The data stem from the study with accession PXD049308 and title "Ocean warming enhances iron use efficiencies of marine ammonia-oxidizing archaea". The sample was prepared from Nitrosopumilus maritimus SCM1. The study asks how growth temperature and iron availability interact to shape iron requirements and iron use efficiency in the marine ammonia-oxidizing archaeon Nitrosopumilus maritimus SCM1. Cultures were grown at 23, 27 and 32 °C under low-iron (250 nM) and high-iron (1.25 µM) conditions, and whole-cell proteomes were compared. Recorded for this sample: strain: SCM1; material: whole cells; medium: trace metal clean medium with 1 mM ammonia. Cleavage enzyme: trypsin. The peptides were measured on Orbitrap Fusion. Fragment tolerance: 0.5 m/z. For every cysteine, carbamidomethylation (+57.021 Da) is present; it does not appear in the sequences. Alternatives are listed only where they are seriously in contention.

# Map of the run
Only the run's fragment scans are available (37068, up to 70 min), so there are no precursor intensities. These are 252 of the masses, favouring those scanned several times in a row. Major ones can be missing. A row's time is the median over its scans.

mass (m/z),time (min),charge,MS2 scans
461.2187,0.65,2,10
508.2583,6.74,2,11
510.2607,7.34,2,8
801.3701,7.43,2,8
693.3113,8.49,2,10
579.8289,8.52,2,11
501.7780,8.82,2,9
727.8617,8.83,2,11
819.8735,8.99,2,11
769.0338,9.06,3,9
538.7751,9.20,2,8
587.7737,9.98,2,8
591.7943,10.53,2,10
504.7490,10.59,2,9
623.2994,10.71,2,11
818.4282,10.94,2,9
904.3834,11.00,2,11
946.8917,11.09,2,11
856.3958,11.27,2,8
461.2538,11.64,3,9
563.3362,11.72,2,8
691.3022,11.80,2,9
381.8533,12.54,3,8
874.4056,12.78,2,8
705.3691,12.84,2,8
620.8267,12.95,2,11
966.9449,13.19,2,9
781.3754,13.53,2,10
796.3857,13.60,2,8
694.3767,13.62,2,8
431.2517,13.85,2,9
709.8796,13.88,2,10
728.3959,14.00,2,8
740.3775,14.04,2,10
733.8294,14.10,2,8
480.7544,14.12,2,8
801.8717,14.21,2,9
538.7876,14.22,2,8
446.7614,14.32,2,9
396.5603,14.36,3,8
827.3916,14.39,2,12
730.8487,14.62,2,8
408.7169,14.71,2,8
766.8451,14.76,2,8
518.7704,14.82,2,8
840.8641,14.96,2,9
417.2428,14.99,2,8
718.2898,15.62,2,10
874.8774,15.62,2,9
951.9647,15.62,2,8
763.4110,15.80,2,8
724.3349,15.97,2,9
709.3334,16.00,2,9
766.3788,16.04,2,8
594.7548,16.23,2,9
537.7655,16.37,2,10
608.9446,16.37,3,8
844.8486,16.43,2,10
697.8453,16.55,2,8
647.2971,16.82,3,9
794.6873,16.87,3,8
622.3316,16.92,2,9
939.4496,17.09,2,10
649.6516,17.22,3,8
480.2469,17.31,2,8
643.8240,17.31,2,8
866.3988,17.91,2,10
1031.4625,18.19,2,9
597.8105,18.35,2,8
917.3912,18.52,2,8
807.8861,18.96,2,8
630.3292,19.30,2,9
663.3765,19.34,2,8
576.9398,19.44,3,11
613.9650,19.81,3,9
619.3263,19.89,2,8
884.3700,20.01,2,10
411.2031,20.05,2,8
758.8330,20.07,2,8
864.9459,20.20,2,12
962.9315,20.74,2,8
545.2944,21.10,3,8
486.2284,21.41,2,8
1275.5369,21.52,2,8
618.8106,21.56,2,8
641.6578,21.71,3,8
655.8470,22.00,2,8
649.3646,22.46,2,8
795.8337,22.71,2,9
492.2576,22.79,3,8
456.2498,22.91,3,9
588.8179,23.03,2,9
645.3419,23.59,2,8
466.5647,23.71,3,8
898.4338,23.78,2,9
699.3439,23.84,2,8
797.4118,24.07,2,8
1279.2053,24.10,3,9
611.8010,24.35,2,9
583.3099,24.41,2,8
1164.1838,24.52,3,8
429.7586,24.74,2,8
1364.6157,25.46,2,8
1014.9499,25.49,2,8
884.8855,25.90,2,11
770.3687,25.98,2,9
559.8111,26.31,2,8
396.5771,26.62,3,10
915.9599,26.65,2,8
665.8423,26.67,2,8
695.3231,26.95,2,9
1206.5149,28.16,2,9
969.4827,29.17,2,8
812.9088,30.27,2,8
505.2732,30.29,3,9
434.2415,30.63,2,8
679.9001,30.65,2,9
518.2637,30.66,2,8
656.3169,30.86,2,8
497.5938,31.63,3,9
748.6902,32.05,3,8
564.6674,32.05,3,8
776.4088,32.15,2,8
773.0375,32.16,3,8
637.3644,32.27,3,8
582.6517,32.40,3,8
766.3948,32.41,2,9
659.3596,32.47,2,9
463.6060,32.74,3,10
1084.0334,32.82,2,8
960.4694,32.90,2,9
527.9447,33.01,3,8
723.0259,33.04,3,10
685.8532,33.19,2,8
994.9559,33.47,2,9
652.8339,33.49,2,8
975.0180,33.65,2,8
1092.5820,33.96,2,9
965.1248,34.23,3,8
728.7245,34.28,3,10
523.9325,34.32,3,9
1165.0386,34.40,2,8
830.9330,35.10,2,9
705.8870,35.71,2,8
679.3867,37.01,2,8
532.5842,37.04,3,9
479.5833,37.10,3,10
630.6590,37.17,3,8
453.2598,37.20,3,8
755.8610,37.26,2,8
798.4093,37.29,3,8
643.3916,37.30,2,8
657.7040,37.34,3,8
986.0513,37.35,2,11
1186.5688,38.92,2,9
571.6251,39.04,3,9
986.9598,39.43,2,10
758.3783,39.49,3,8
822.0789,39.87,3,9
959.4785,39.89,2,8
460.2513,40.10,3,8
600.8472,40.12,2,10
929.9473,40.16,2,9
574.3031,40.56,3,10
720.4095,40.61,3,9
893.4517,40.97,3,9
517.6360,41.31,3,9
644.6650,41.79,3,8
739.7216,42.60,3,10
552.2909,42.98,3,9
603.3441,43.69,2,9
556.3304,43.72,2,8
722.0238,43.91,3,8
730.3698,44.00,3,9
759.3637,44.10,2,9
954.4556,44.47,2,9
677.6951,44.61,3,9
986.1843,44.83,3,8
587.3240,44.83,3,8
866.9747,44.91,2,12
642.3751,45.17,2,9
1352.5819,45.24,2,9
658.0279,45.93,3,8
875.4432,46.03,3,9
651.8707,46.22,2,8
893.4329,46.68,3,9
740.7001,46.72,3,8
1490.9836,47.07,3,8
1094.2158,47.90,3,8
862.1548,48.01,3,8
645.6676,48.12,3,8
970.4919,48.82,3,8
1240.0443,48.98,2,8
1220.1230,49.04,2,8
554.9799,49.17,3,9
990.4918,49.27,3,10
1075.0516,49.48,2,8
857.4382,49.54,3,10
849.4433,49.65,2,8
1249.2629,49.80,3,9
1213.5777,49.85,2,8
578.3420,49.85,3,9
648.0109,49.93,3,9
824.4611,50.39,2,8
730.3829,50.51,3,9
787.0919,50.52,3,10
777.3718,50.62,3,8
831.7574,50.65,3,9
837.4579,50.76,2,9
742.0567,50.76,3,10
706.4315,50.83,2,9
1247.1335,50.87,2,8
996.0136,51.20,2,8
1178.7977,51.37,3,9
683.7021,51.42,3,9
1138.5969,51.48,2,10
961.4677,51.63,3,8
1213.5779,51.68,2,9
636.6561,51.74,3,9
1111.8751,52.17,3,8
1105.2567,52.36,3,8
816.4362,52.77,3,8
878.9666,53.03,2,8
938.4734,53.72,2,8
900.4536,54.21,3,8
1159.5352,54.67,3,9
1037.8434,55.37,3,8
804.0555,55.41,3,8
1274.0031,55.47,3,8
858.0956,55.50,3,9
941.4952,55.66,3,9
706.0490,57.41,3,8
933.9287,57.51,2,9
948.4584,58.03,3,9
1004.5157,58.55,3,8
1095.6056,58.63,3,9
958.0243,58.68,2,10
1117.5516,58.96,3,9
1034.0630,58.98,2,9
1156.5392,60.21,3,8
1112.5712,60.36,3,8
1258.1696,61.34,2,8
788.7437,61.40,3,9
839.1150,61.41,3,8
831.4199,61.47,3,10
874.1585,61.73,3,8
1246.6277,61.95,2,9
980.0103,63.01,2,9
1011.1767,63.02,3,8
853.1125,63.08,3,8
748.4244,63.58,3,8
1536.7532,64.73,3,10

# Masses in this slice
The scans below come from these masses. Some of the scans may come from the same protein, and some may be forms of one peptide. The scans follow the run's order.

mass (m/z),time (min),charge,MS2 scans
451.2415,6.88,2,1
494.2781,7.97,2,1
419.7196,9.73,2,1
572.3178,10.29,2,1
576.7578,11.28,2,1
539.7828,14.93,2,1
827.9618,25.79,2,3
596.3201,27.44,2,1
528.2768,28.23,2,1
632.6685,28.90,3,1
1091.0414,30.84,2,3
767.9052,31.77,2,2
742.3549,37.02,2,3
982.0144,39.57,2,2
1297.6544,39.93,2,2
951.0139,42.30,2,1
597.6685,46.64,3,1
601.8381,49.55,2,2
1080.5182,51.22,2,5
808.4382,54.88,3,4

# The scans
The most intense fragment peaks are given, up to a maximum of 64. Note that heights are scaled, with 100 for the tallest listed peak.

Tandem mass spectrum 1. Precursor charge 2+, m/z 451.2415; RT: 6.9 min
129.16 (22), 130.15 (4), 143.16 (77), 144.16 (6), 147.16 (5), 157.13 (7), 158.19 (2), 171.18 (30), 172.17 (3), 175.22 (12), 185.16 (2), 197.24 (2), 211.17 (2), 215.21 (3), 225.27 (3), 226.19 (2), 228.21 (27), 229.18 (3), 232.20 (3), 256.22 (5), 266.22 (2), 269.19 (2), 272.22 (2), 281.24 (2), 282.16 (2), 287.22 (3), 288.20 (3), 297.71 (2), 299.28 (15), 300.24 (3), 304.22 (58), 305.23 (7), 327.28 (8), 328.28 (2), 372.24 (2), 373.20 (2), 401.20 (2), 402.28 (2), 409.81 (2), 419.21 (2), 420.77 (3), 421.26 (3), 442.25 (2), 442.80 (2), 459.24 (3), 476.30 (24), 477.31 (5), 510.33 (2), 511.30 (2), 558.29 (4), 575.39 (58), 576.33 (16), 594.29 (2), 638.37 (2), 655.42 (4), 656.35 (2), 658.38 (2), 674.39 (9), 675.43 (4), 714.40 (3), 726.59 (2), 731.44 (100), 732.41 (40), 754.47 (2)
Peptide: AVGVVGDER 0.99
From: GMP synthase [glutamine-hydrolyzing] (guaA, A9A5Z1)
Assigned peaks: 143.16 is a2, 157.13 is y1-H2O, 171.18 is b2, 175.22 is y1, 228.21 is b3, 287.22 is y2-NH3, 299.28 is a4, 304.22 is y2, 327.28 is b4, 402.28 is y3-NH3, 419.21 is y3, 459.24 is y4-NH3, 476.30 is y4, 477.31 is y4 iso1, 558.29 is y5-NH3, 575.39 is y5, 576.33 is y5 iso1, 674.39 is y6, 675.43 is y6 iso1, 714.40 is y7-NH3, 731.44 is y7, 732.41 is y7 iso1

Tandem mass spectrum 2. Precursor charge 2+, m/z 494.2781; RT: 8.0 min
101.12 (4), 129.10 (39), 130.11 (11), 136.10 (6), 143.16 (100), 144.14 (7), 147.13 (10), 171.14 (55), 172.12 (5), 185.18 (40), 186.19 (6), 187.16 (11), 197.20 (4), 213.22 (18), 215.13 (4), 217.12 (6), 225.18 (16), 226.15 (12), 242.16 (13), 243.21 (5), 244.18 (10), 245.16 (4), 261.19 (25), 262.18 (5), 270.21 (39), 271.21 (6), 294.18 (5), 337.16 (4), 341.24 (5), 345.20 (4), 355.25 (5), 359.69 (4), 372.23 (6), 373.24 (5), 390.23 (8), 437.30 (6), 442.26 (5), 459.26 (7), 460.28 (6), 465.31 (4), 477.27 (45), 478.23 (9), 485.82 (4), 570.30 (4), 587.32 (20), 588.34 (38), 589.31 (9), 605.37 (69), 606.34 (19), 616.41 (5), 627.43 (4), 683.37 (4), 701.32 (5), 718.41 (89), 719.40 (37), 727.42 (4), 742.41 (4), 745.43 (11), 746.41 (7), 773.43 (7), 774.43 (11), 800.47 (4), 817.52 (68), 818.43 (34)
Peptide: GIVIQSENK 0.99
From: Shikimate kinase (aroK, A9A232)
Assigned peaks: 129.10 is y1-H2O, 143.16 is a2, 147.13 is y1, 171.14 is b2, 242.16 is a3, 244.18 is y2-NH3, 261.19 is y2, 270.21 is b3, 355.25 is a4, 359.69 is y6(2+), 372.23 is y3-H2O, 390.23 is y3, 459.26 is y4-H2O, 477.27 is y4, 478.23 is y4 iso1, 587.32 is y5-H2O, 605.37 is y5, 606.34 is y5 iso1, 701.32 is y6-NH3, 718.41 is y6, 719.40 is y6 iso1, 727.42 is b7, 800.47 is y7-NH3, 817.52 is y7, 818.43 is y7 iso1

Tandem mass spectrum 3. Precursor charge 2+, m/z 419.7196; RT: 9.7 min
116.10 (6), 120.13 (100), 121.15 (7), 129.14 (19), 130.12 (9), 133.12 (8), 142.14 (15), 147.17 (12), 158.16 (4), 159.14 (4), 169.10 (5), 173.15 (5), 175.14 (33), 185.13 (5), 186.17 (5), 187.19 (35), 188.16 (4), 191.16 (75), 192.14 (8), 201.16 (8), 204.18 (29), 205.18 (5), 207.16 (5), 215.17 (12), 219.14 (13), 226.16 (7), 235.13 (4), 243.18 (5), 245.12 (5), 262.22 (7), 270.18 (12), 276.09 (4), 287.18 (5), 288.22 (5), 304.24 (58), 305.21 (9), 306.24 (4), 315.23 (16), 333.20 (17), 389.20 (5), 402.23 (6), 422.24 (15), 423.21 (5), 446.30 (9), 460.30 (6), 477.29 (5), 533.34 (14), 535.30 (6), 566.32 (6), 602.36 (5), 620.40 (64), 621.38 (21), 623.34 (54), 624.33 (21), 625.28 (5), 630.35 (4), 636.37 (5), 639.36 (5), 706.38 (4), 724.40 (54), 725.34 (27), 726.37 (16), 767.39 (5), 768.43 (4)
Peptide: AFSSLEGK 0.99
From: Shikimate kinase (aroK, A9A232)
Assigned peaks: 120.13 is imm. F, 129.14 is y1-H2O, 147.17 is y1, 186.17 is y2-H2O, 187.19 is y2-NH3, 191.16 is a2, 201.16 is b2-H2O, 204.18 is y2, 219.14 is b2, 288.22 is b3-H2O, 315.23 is y3-H2O, 333.20 is y3, 446.30 is y4, 533.34 is y5, 602.36 is y6-H2O, 620.40 is y6, 621.38 is y6 iso1, 767.39 is y7

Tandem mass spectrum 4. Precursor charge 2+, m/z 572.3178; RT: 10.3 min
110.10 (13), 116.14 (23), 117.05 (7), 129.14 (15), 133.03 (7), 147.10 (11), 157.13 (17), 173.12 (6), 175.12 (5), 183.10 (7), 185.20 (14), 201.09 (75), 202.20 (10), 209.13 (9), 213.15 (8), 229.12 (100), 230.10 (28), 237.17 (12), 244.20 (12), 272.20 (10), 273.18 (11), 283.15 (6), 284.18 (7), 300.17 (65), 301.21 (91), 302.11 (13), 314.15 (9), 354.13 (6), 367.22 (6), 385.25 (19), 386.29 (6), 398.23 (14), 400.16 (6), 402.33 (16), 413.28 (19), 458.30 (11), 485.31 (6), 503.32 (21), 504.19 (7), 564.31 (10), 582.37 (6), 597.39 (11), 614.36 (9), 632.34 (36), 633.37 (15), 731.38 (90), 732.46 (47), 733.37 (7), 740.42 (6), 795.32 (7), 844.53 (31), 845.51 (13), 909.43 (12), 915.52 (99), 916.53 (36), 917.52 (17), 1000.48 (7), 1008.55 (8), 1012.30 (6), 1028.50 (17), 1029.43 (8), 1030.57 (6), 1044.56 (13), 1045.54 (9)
Peptide: VEAIVETTPGK 0.99
From: Shikimate kinase (aroK, A9A232)
Assigned peaks: 129.14 is y1-H2O, 147.10 is y1, 201.09 is a2, 229.12 is b2, 272.20 is a3, 284.18 is y3-NH3, 300.17 is b3, 301.21 is y3, 385.25 is a4 or y4-NH3, 402.33 is y4, 413.28 is b4, 458.30 is y9(2+), 485.31 is y5-H2O, 503.32 is y5, 504.19 is y5 iso1, 614.36 is y6-H2O, 632.34 is y6, 633.37 is y6 iso1, 731.38 is y7, 732.46 is y7 iso1, 844.53 is y8, 845.51 is y8 iso1, 915.52 is y9, 916.53 is y9 iso1, 1044.56 is y10, 1045.54 is y10 iso1

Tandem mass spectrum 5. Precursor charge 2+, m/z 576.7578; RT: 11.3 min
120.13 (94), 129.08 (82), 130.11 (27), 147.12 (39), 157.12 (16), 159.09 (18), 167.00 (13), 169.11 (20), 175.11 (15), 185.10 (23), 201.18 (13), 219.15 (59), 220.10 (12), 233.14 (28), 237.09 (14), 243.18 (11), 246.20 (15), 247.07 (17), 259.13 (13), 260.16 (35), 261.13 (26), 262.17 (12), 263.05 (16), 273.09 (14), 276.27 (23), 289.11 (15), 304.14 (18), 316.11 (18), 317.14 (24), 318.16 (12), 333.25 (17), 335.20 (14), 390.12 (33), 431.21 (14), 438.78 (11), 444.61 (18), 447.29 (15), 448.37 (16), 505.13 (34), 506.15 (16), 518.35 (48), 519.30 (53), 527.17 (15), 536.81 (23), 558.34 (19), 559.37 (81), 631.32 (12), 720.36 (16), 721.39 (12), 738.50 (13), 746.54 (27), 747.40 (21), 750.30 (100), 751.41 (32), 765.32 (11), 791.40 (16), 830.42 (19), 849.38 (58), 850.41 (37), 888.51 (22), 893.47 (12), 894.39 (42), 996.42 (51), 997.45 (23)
Peptide: GVFVEDDDEK 0.99
From: Pyridoxamine 5'-phosphate oxidase-related FMN-binding (Nmar_1106, A9A4M4)
Assigned peaks: 120.13 is imm. F, 129.08 is a2, 147.12 is y1, 157.12 is b2, 259.13 is y2-NH3, 276.27 is y2 or a3, 304.14 is b3, 750.30 is y6, 751.41 is y6 iso1, 849.38 is y7, 850.41 is y7 iso1, 996.42 is y8, 997.45 is y8 iso1

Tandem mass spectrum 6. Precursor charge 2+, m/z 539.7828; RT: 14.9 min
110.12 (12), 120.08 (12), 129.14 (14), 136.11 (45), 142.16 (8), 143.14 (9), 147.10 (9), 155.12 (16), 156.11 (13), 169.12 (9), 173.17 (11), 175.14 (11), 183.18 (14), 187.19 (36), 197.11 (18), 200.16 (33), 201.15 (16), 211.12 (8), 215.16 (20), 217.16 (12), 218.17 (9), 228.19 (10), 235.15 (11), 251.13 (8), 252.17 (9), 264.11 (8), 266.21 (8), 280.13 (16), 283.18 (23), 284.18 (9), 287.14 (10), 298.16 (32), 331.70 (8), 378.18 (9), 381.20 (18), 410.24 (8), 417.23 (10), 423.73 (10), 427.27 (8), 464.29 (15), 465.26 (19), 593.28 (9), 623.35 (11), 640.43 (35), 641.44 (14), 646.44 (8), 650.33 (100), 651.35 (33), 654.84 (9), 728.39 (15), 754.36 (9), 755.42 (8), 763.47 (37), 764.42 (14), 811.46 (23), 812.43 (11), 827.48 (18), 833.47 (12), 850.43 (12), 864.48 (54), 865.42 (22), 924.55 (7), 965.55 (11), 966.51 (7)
Peptide: LTTIGEMSAR 0.99
From: histidine kinase (Nmar_0249, A9A317)
Assigned peaks: 175.14 is y1, 187.19 is a2, 197.11 is b2-H2O, 215.16 is b2, 228.19 is y2-H2O, 298.16 is b3-H2O, 464.29 is y4, 593.28 is y5, 650.33 is y6, 651.35 is y6 iso1, 728.39 is b7-H2O, 763.47 is y7, 764.42 is y7 iso1, 833.47 is b8, 864.48 is y8, 865.42 is y8 iso1, 965.55 is y9, 966.51 is y9 iso1

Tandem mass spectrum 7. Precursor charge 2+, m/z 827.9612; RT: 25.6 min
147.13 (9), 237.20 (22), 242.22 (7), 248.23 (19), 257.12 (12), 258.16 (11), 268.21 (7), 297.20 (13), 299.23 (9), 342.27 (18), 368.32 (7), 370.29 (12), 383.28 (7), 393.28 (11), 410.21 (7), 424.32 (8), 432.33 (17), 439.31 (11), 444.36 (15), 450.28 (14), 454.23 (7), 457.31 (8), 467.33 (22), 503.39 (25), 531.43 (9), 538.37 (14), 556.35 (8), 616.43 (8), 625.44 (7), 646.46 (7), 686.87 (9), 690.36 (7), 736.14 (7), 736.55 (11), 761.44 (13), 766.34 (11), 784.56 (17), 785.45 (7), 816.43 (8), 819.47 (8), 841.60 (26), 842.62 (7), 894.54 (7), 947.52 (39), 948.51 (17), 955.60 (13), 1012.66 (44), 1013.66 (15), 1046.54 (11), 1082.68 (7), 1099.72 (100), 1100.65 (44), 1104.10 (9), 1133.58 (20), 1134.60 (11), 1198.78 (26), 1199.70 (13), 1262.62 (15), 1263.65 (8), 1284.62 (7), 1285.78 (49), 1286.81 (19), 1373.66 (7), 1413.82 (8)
Peptide: GALGASVSGNGPAIAAITK 0.99
From: Shikimate kinase (aroK, A9A232)
Assigned peaks: 147.13 is y1, 242.22 is b3, 248.23 is y2, 299.23 is b4, 342.27 is a5, 370.29 is b5, 432.33 is y4, 439.31 is b6-H2O, 457.31 is b6, 503.39 is y5, 538.37 is b7-H2O, 556.35 is b7, 616.43 is y6, 625.44 is b8-H2O, 784.56 is y8, 785.45 is y8 iso1, 841.60 is y9, 842.62 is y9 iso1, 955.60 is y10, 1012.66 is y11, 1013.66 is y11 iso1, 1082.68 is y12-NH3, 1099.72 is y12, 1100.65 is y12 iso1, 1198.78 is y13, 1199.70 is y13 iso1, 1285.78 is y14, 1286.81 is y14 iso1, 1413.82 is y16

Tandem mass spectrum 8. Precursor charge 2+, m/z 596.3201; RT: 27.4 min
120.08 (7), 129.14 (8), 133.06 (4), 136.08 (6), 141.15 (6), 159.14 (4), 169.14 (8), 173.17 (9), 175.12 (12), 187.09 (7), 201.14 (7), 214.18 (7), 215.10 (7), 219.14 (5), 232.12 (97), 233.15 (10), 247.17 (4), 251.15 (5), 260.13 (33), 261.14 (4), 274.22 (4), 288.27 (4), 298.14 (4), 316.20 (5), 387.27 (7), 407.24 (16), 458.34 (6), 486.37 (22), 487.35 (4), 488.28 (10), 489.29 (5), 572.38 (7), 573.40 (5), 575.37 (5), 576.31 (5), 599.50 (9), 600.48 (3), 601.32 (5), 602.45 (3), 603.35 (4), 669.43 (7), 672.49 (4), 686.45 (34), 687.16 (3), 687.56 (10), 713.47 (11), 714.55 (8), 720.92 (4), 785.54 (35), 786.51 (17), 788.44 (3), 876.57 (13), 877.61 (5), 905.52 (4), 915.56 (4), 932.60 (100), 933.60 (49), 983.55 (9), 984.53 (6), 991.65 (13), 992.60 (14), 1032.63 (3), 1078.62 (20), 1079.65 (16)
Peptide: CVFVNNGLLR 0.99
From: GMP synthase [glutamine-hydrolyzing] (guaA, A9A5Z1)
Assigned peaks: 120.08 is imm. F, 133.06 is a1, 175.12 is y1, 232.12 is a2, 260.13 is b2, 288.27 is y2, 407.24 is b3, 458.34 is y4, 488.28 is b4-H2O, 572.38 is y5, 603.35 is b5-NH3, 669.43 is y6-NH3, 686.45 is y6, 785.54 is y7, 786.51 is y7 iso1, 876.57 is a8, 915.56 is y8-NH3, 932.60 is y8, 933.60 is y8 iso1

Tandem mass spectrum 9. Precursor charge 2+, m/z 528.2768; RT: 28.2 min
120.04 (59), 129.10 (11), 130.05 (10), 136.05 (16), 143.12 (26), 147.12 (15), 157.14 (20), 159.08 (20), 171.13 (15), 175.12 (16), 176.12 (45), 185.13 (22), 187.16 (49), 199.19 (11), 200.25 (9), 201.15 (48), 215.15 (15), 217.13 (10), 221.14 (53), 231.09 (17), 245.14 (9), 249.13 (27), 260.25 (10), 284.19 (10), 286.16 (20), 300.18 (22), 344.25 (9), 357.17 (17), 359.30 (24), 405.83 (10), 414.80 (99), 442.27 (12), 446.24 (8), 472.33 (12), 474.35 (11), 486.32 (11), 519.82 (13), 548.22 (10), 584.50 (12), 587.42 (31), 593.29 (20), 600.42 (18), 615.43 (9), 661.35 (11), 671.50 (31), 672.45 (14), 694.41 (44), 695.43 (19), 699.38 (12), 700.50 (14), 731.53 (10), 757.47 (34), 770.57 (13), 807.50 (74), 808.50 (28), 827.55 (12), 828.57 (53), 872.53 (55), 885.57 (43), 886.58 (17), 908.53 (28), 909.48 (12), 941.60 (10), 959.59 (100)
Peptide: FTLTSDMIK 0.99
From: Bifunctional protein FolD (folD, A9A4N5)
Assigned peaks: 129.10 is y1-H2O, 147.12 is y1, 221.14 is a2, 231.09 is b2-H2O, 249.13 is b2, 260.25 is y2, 344.25 is b3-H2O, 593.29 is y5, 694.41 is y6, 695.43 is y6 iso1, 807.50 is y7, 808.50 is y7 iso1, 908.53 is y8

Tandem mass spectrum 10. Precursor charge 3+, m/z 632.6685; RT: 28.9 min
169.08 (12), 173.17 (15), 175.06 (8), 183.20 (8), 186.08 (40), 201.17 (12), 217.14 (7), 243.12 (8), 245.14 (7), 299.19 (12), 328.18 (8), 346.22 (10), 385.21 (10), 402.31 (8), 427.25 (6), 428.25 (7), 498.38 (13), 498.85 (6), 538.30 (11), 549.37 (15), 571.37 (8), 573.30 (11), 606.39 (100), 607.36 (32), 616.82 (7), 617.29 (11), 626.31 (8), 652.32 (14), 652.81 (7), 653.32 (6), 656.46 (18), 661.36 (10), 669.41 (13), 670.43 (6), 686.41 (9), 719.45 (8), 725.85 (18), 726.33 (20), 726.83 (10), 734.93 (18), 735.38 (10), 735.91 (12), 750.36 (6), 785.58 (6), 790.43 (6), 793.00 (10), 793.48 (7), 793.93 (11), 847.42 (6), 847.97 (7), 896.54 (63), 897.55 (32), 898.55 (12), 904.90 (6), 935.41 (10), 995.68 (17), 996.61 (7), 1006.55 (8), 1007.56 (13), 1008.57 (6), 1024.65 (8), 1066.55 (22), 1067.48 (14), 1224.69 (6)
Peptide: GQLEPFTVQPLDSTHVK 0.99
From: Uncharacterized protein (Nmar_1744, A9A2W3)
Assigned peaks: 169.08 is b2-NH3, 186.08 is b2, 299.19 is b3, 428.25 is b4, 549.37 is b10(2+), 571.37 is y5, 669.41 is y6-NH3, 670.43 is y6-NH3 iso1, 686.41 is y6, 734.93 is y13(2+), 790.43 is y14-H2O(2+), 896.54 is y8, 897.55 is y8 iso1, 1006.55 is y9-H2O, 1007.56 is y9-NH3, 1008.57 is y9-NH3 iso1, 1024.65 is y9, 1224.69 is y11

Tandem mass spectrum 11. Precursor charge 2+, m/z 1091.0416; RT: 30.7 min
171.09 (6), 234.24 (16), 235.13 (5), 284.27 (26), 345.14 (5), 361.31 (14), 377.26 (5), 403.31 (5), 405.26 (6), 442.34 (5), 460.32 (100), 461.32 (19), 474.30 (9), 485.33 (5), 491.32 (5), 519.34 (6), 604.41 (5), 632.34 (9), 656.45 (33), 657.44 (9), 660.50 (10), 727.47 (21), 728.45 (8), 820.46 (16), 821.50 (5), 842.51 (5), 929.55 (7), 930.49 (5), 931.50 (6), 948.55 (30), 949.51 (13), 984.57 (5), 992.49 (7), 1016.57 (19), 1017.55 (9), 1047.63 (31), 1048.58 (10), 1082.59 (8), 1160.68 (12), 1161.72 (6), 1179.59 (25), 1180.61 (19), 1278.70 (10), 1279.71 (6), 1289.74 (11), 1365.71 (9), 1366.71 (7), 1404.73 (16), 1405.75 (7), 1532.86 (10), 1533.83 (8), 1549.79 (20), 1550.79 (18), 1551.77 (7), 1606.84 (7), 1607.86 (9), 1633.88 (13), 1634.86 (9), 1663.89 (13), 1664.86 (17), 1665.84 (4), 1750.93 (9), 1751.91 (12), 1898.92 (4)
Peptide: GIIFSGGPSSVYSSDAPVPESK 0.99
From: GMP synthase [glutamine-hydrolyzing] (guaA, A9A5Z1)
Assigned peaks: 171.09 is b2, 234.24 is y2, 284.27 is b3, 345.14 is y3-H2O, 403.31 is a4, 442.34 is y4-H2O, 460.32 is y4, 461.32 is y4 iso1, 604.41 is a7, 632.34 is b7, 656.45 is y6, 657.44 is y6 iso1, 727.47 is y7, 728.45 is y7 iso1, 842.51 is y8, 929.55 is y9, 930.49 is y9 iso1, 984.57 is b11-H2O, 1016.57 is y10, 1017.55 is y10 iso1, 1179.59 is y11, 1180.61 is y11 iso1, 1278.70 is y12, 1279.71 is y12 iso1, 1365.71 is y13, 1366.71 is y13 iso1, 1532.86 is y15-NH3, 1533.83 is y15-NH3 iso1, 1549.79 is y15, 1550.79 is y15 iso1, 1606.84 is y16, 1607.86 is y16 iso1, 1663.89 is y17, 1664.86 is y17 iso1, 1750.93 is y18

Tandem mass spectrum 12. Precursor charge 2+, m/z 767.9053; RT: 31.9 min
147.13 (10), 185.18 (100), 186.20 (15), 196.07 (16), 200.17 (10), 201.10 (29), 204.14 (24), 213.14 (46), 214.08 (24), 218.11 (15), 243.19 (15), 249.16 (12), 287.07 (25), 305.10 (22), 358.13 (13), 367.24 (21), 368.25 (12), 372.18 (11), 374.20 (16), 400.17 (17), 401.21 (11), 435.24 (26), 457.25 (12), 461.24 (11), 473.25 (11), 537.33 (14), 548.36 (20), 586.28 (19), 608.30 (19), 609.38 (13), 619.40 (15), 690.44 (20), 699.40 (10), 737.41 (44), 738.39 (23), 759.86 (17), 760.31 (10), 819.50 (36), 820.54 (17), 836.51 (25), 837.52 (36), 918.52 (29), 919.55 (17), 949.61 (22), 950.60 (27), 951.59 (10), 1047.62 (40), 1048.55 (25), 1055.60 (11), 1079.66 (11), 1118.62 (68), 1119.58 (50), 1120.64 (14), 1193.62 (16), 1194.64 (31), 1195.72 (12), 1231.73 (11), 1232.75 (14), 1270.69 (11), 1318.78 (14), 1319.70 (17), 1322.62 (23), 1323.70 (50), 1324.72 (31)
Peptide: IVEDELVEAGLYGK 0.99
From: GMP synthase [glutamine-hydrolyzing] (guaA, A9A5Z1)
Assigned peaks: 147.13 is y1, 185.18 is a2, 204.14 is y2, 213.14 is b2, 367.24 is y3, 457.25 is b4, 537.33 is y5, 586.28 is b5, 608.30 is y6, 699.40 is b6, 737.41 is y7, 738.39 is y7 iso1, 819.50 is y8-NH3, 820.54 is y8-NH3 iso1, 836.51 is y8, 949.61 is y9, 1055.60 is b10, 1193.62 is y11, 1322.62 is y12

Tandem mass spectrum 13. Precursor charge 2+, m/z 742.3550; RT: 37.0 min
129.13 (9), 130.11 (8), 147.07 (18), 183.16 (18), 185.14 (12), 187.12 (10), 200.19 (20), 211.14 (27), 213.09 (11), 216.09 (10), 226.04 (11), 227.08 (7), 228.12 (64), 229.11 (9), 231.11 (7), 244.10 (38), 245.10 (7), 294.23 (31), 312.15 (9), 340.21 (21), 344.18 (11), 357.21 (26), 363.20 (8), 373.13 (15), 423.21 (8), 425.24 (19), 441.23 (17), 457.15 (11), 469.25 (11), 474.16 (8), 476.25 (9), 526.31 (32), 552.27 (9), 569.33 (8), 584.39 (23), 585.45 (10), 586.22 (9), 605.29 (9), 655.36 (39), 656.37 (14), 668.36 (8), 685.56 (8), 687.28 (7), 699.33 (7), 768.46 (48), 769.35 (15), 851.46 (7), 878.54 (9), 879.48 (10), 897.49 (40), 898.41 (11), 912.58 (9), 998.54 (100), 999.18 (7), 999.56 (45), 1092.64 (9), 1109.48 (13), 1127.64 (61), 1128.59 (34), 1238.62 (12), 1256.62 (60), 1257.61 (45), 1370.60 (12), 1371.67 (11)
Peptide: LNEETEIETMFK 0.99
From: GMP synthase [glutamine-hydrolyzing] (guaA, A9A5Z1)
Assigned peaks: 129.13 is y1-H2O, 147.07 is y1, 200.19 is a2, 211.14 is b2-NH3, 228.12 is b2, 294.23 is y2, 340.21 is b3-NH3, 357.21 is b3, 425.24 is y3, 469.25 is b4-NH3, 526.31 is y4, 569.33 is b5-H2O, 655.36 is y5, 656.37 is y5 iso1, 699.33 is b6-NH3, 768.46 is y6, 769.35 is y6 iso1, 879.48 is y7-H2O, 897.49 is y7, 898.41 is y7 iso1, 998.54 is y8, 1109.48 is y9-H2O, 1127.64 is y9, 1128.59 is y9 iso1, 1238.62 is y10-H2O, 1256.62 is y10, 1257.61 is y10 iso1, 1370.60 is y11, 1371.67 is y11 iso1

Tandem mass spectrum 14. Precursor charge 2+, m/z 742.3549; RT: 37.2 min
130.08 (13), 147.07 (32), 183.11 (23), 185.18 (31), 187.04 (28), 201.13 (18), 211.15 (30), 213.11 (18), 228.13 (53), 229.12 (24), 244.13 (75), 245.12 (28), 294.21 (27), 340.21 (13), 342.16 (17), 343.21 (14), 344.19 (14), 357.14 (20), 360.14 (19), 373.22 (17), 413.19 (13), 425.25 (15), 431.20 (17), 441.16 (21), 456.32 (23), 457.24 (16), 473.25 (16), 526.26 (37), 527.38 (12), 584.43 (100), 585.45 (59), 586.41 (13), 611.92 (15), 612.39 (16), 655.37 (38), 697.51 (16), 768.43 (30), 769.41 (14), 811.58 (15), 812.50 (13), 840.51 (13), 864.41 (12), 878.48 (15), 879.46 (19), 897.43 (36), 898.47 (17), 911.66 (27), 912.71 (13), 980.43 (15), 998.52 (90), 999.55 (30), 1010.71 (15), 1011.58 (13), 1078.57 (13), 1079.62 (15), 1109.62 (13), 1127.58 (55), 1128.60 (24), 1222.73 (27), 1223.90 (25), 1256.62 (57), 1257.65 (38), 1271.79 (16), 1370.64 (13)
Same precursor as scan 13 and at about the same time. The peaks in common include scan 13's y4, y5, y6, y7, y8, y9, y10 and y11.
Peptide: LNEETEIETMFK 0.99
From: GMP synthase [glutamine-hydrolyzing] (guaA, A9A5Z1)
Assigned peaks: 130.08 is y1-NH3, 147.07 is y1, 211.15 is b2-NH3, 228.13 is b2, 294.21 is y2, 340.21 is b3-NH3, 357.14 is b3, 425.25 is y3, 526.26 is y4, 527.38 is y4 iso1, 655.37 is y5, 768.43 is y6, 769.41 is y6 iso1, 879.46 is y7-H2O, 897.43 is y7, 898.47 is y7 iso1, 998.52 is y8, 999.55 is y8 iso1, 1127.58 is y9, 1128.60 is y9 iso1, 1256.62 is y10, 1257.65 is y10 iso1, 1370.64 is y11

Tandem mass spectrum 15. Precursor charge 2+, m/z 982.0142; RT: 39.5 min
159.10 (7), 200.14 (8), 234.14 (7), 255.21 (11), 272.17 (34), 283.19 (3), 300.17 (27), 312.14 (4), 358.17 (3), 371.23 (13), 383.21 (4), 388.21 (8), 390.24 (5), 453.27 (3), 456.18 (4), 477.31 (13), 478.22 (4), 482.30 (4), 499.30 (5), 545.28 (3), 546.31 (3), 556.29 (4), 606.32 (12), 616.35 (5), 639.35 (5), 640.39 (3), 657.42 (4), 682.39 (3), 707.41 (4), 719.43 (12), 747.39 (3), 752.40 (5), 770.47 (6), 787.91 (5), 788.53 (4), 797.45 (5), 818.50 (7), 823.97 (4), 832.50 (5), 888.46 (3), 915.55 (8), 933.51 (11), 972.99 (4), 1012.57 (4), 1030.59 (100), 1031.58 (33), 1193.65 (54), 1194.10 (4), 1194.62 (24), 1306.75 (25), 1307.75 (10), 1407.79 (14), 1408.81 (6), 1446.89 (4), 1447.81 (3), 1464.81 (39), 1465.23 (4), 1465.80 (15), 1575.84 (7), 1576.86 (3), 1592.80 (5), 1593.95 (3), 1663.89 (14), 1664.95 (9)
Peptide: WLAQGTLYPDVIESGVSK 0.99
From: GMP synthase [glutamine-hydrolyzing] (guaA, A9A5Z1)
Assigned peaks: 234.14 is y2, 272.17 is a2, 283.19 is b2-NH3, 300.17 is b2, 371.23 is b3, 390.24 is y4, 477.31 is y5, 478.22 is y5 iso1, 482.30 is b4-NH3, 499.30 is b4, 556.29 is b5, 606.32 is y6, 639.35 is b6-H2O, 657.42 is b6, 719.43 is y7, 752.40 is b7-H2O, 770.47 is b7, 818.50 is y8, 832.50 is y16(2+), 915.55 is b8-H2O or y9-H2O, 933.51 is b8 or y9, 1030.59 is y10, 1031.58 is y10 iso1, 1193.65 is y11, 1306.75 is y12, 1307.75 is y12 iso1, 1407.79 is y13, 1408.81 is y13 iso1, 1446.89 is y14-H2O, 1464.81 is y14, 1575.84 is y15-NH3, 1576.86 is y15-NH3 iso1, 1592.80 is y15, 1593.95 is y15 iso1, 1663.89 is y16, 1664.95 is y16 iso1

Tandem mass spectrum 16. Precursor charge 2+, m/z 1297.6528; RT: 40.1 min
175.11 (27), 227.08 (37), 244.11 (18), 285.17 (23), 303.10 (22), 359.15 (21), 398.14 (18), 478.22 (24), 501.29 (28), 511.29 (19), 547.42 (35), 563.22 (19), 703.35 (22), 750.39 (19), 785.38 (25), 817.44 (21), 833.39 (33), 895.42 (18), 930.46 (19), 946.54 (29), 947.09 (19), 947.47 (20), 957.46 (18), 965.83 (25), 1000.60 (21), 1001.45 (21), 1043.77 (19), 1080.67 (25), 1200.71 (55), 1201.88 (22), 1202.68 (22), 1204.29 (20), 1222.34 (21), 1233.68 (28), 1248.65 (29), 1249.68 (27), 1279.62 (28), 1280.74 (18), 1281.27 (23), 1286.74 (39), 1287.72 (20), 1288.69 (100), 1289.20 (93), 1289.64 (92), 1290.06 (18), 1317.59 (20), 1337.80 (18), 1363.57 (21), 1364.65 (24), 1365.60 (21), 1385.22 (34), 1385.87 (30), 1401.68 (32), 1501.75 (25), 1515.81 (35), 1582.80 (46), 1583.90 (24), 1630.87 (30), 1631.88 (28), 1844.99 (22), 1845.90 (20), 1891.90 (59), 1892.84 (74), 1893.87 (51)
Peptide: EYGSSLLTIDNDKDLLNGVGESVR 0.90
From: GMP synthase [glutamine-hydrolyzing] (guaA, A9A5Z1)
Assigned peaks: 175.11 is y1, 547.42 is y5, 703.35 is y7, 750.39 is b7, 817.44 is y8, 833.39 is b8-H2O, 930.46 is y9, 946.54 is b9-H2O, 1286.74 is y12, 1287.72 is y12 iso1, 1288.69 is prec-H2O(2+), 1401.68 is y13, 1515.81 is y14, 1630.87 is y15, 1631.88 is y15 iso1, 1844.99 is y17, 1845.90 is y17 iso1, 1891.90 is b17, 1892.84 is b17 iso1

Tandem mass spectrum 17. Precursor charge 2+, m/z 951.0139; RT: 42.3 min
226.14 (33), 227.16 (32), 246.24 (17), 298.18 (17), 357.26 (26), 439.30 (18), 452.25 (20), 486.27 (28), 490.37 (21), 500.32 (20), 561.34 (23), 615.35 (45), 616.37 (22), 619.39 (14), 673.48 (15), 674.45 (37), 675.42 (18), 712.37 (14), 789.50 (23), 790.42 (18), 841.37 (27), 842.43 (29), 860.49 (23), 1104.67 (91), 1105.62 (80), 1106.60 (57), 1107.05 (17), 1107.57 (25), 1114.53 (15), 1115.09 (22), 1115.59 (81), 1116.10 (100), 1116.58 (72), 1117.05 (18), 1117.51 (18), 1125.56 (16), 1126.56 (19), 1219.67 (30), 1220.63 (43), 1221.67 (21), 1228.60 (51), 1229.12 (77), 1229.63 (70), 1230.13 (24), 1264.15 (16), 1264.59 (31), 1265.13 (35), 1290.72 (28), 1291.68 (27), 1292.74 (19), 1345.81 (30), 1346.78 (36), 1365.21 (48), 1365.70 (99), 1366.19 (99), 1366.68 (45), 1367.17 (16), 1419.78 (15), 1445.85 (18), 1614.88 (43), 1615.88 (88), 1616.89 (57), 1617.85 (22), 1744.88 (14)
Peptide: GAGTGLVGSALNNGIILDMK 0.60
From: D-lactate dehydrogenase (cytochrome) (Nmar_0734, A9A4E1), if the peptide is right
Assigned peaks: 439.30 is b6-H2O, 619.39 is y5, 673.48 is y13(2+), 789.50 is y7, 1264.59 is b15-H2O, 1345.81 is y13, 1614.88 is y16

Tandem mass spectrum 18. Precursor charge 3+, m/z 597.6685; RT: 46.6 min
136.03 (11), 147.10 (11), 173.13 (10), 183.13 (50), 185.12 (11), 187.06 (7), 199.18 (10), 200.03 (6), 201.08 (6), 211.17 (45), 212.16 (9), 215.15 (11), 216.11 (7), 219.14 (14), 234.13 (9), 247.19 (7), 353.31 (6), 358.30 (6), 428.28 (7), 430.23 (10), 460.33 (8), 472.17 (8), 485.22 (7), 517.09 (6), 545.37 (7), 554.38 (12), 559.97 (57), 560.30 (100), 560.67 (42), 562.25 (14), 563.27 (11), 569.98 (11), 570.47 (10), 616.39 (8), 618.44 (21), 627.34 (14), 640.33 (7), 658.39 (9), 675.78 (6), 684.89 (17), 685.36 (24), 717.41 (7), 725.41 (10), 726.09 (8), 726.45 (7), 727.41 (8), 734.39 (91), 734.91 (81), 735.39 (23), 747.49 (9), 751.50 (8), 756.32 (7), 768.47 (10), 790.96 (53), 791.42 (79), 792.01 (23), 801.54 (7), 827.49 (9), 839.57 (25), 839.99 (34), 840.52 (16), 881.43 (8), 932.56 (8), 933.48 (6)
Peptide: unidentified

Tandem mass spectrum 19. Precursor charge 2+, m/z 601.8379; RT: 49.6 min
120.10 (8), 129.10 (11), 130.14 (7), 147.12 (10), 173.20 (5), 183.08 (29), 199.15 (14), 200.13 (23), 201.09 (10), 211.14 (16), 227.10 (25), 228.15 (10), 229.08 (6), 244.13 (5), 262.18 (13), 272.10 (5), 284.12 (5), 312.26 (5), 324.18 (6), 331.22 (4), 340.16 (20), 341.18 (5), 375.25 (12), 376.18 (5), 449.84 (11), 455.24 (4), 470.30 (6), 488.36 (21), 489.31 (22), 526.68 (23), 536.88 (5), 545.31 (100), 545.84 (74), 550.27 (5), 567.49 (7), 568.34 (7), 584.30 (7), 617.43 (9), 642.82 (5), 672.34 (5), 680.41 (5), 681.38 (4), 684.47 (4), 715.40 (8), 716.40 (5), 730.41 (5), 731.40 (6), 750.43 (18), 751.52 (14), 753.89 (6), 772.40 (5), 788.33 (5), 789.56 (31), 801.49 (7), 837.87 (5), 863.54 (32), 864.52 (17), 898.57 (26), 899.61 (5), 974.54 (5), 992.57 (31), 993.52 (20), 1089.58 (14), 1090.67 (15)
Peptide: LPELFDILDK 0.99
From: D-lactate dehydrogenase (cytochrome) (Nmar_0734, A9A4E1)
Assigned peaks: 120.10 is imm. F, 129.10 is y1-H2O, 147.12 is y1, 183.08 is a2, 211.14 is b2, 244.13 is y2-H2O, 262.18 is y2, 312.26 is a3, 340.16 is b3, 375.25 is y3, 470.30 is y4-H2O, 488.36 is y4, 545.31 is y9(2+), 715.40 is b6, 716.40 is b6 iso1, 750.43 is y6, 863.54 is y7, 864.52 is y7 iso1, 974.54 is y8-H2O, 992.57 is y8, 993.52 is y8 iso1, 1089.58 is y9

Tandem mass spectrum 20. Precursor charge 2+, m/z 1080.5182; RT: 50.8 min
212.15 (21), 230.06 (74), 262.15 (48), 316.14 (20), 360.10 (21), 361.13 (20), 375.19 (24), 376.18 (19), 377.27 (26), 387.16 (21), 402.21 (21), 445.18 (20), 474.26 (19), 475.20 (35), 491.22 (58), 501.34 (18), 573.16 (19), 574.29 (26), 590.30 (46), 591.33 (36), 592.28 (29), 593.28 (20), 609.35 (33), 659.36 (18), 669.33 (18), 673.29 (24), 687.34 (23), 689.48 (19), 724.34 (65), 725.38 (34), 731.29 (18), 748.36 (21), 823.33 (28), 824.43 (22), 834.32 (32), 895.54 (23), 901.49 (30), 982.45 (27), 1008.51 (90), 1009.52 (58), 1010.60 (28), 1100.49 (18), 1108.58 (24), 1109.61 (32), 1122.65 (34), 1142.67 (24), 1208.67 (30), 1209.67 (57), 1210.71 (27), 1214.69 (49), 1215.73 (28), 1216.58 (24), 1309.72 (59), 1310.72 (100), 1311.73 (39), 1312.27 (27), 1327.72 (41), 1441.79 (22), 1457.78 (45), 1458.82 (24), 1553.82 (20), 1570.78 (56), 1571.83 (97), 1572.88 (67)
Peptide: DNFNVNFTSINAVDSFLDK 0.99
From: GMP synthase [glutamine-hydrolyzing] (guaA, A9A5Z1)
Assigned peaks: 212.15 is b2-H2O, 230.06 is b2, 262.15 is y2, 360.10 is b3-NH3, 375.19 is y3, 377.27 is b3, 474.26 is b4-NH3, 491.22 is b4, 573.16 is b5-NH3, 590.30 is b5, 609.35 is y5, 687.34 is b6-NH3, 724.34 is y6, 725.38 is y6 iso1, 823.33 is y7 or a7, 834.32 is b7-NH3, 1008.51 is y9, 1009.52 is y9 iso1, 1208.67 is y11, 1309.72 is y12, 1553.82 is y14-NH3, 1570.78 is y14

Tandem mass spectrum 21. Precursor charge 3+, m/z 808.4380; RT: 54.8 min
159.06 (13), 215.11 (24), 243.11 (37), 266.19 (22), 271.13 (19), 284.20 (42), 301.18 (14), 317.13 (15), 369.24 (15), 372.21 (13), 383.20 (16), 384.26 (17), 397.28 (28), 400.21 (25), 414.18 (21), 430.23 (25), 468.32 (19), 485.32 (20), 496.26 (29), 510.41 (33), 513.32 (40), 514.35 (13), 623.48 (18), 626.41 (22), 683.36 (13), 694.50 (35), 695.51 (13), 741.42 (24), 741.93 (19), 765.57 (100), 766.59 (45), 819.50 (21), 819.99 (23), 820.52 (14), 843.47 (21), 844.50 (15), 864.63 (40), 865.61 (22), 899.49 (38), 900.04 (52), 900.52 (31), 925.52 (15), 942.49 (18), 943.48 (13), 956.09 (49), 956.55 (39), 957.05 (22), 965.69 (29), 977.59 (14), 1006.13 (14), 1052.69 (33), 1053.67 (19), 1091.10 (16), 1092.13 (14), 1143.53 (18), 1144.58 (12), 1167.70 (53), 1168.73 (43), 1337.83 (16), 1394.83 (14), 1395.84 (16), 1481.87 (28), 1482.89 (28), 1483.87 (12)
Peptide: IEGNVLCGVSGGIDSTVAALLIHK 0.99
From: GMP synthase [glutamine-hydrolyzing] (guaA, A9A5Z1)
Assigned peaks: 215.11 is a2, 243.11 is b2, 266.19 is y2-H2O, 284.20 is y2, 383.20 is y7(2+), 397.28 is y3, 414.18 is b4, 485.32 is a5, 496.26 is b5-NH3, 510.41 is y4, 513.32 is b5, 514.35 is b5 iso1, 623.48 is y5, 626.41 is b6, 694.50 is y6, 695.51 is y6 iso1, 741.42 is y15(2+), 765.57 is y7, 766.59 is y7 iso1, 819.50 is y17(2+), 843.47 is b8, 864.63 is y8, 899.49 is y18(2+), 925.52 is b9-NH3, 942.49 is b9, 943.48 is b9 iso1, 956.09 is y19(2+), 965.69 is y9, 1052.69 is y10, 1053.67 is y10 iso1, 1091.10 is y22(2+), 1143.53 is b12, 1144.58 is b12 iso1, 1167.70 is y11, 1168.73 is y11 iso1, 1337.83 is y13, 1394.83 is y14, 1481.87 is y15, 1482.89 is y15 iso1

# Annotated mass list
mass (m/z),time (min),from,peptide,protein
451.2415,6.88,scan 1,AVGVVGDER,guaA
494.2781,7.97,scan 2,GIVIQSENK,aroK
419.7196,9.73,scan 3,AFSSLEGK,aroK
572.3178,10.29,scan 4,VEAIVETTPGK,aroK
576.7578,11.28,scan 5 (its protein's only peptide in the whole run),GVFVEDDDEK,Pyridoxamine 5'-phosphate oxidase-related FMN-binding (A9A4M4) (rests on one peptide)
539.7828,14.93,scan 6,LTTIGEMSAR,histidine kinase (A9A317)
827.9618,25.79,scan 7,GALGASVSGNGPAIAAITK,aroK
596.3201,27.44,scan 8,CVFVNNGLLR,guaA
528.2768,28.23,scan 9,FTLTSDMIK,folD
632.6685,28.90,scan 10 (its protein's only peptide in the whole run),GQLEPFTVQPLDSTHVK,Uncharacterized protein (A9A2W3) (rests on one peptide)
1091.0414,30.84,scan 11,GIIFSGGPSSVYSSDAPVPESK,guaA
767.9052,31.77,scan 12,IVEDELVEAGLYGK,guaA
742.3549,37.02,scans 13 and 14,LNEETEIETMFK,guaA
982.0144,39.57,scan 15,WLAQGTLYPDVIESGVSK,guaA
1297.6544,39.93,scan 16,EYGSSLLTIDNDKDLLNGVGESVR,guaA
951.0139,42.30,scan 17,GAGTGLVGSALNNGIILDMK (uncertain),"D-lactate dehydrogenase (cytochrome) (A9A4E1), if the peptide is right"
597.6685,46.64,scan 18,unknown,-
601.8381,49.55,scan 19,LPELFDILDK,D-lactate dehydrogenase (cytochrome) (A9A4E1)
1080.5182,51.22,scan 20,DNFNVNFTSINAVDSFLDK,guaA
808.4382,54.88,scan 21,IEGNVLCGVSGGIDSTVAALLIHK,guaA

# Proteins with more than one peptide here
- Scans 1, 8, 11, 12, 13, 14, 15, 16, 20 and 21: 9 peptides of GMP synthase [glutamine-hydrolyzing] (guaA, A9A5Z1). These scans cover residues 47-68, 100-123, 209-232, 240-280, 314-331, 412-425 and 438-446 of its 507 residues.
- Scans 2, 3, 4 and 7: 4 peptides of Shikimate kinase (aroK, A9A232). These scans cover residues 32-51, 233-251 and 261-268 of its 284 residues.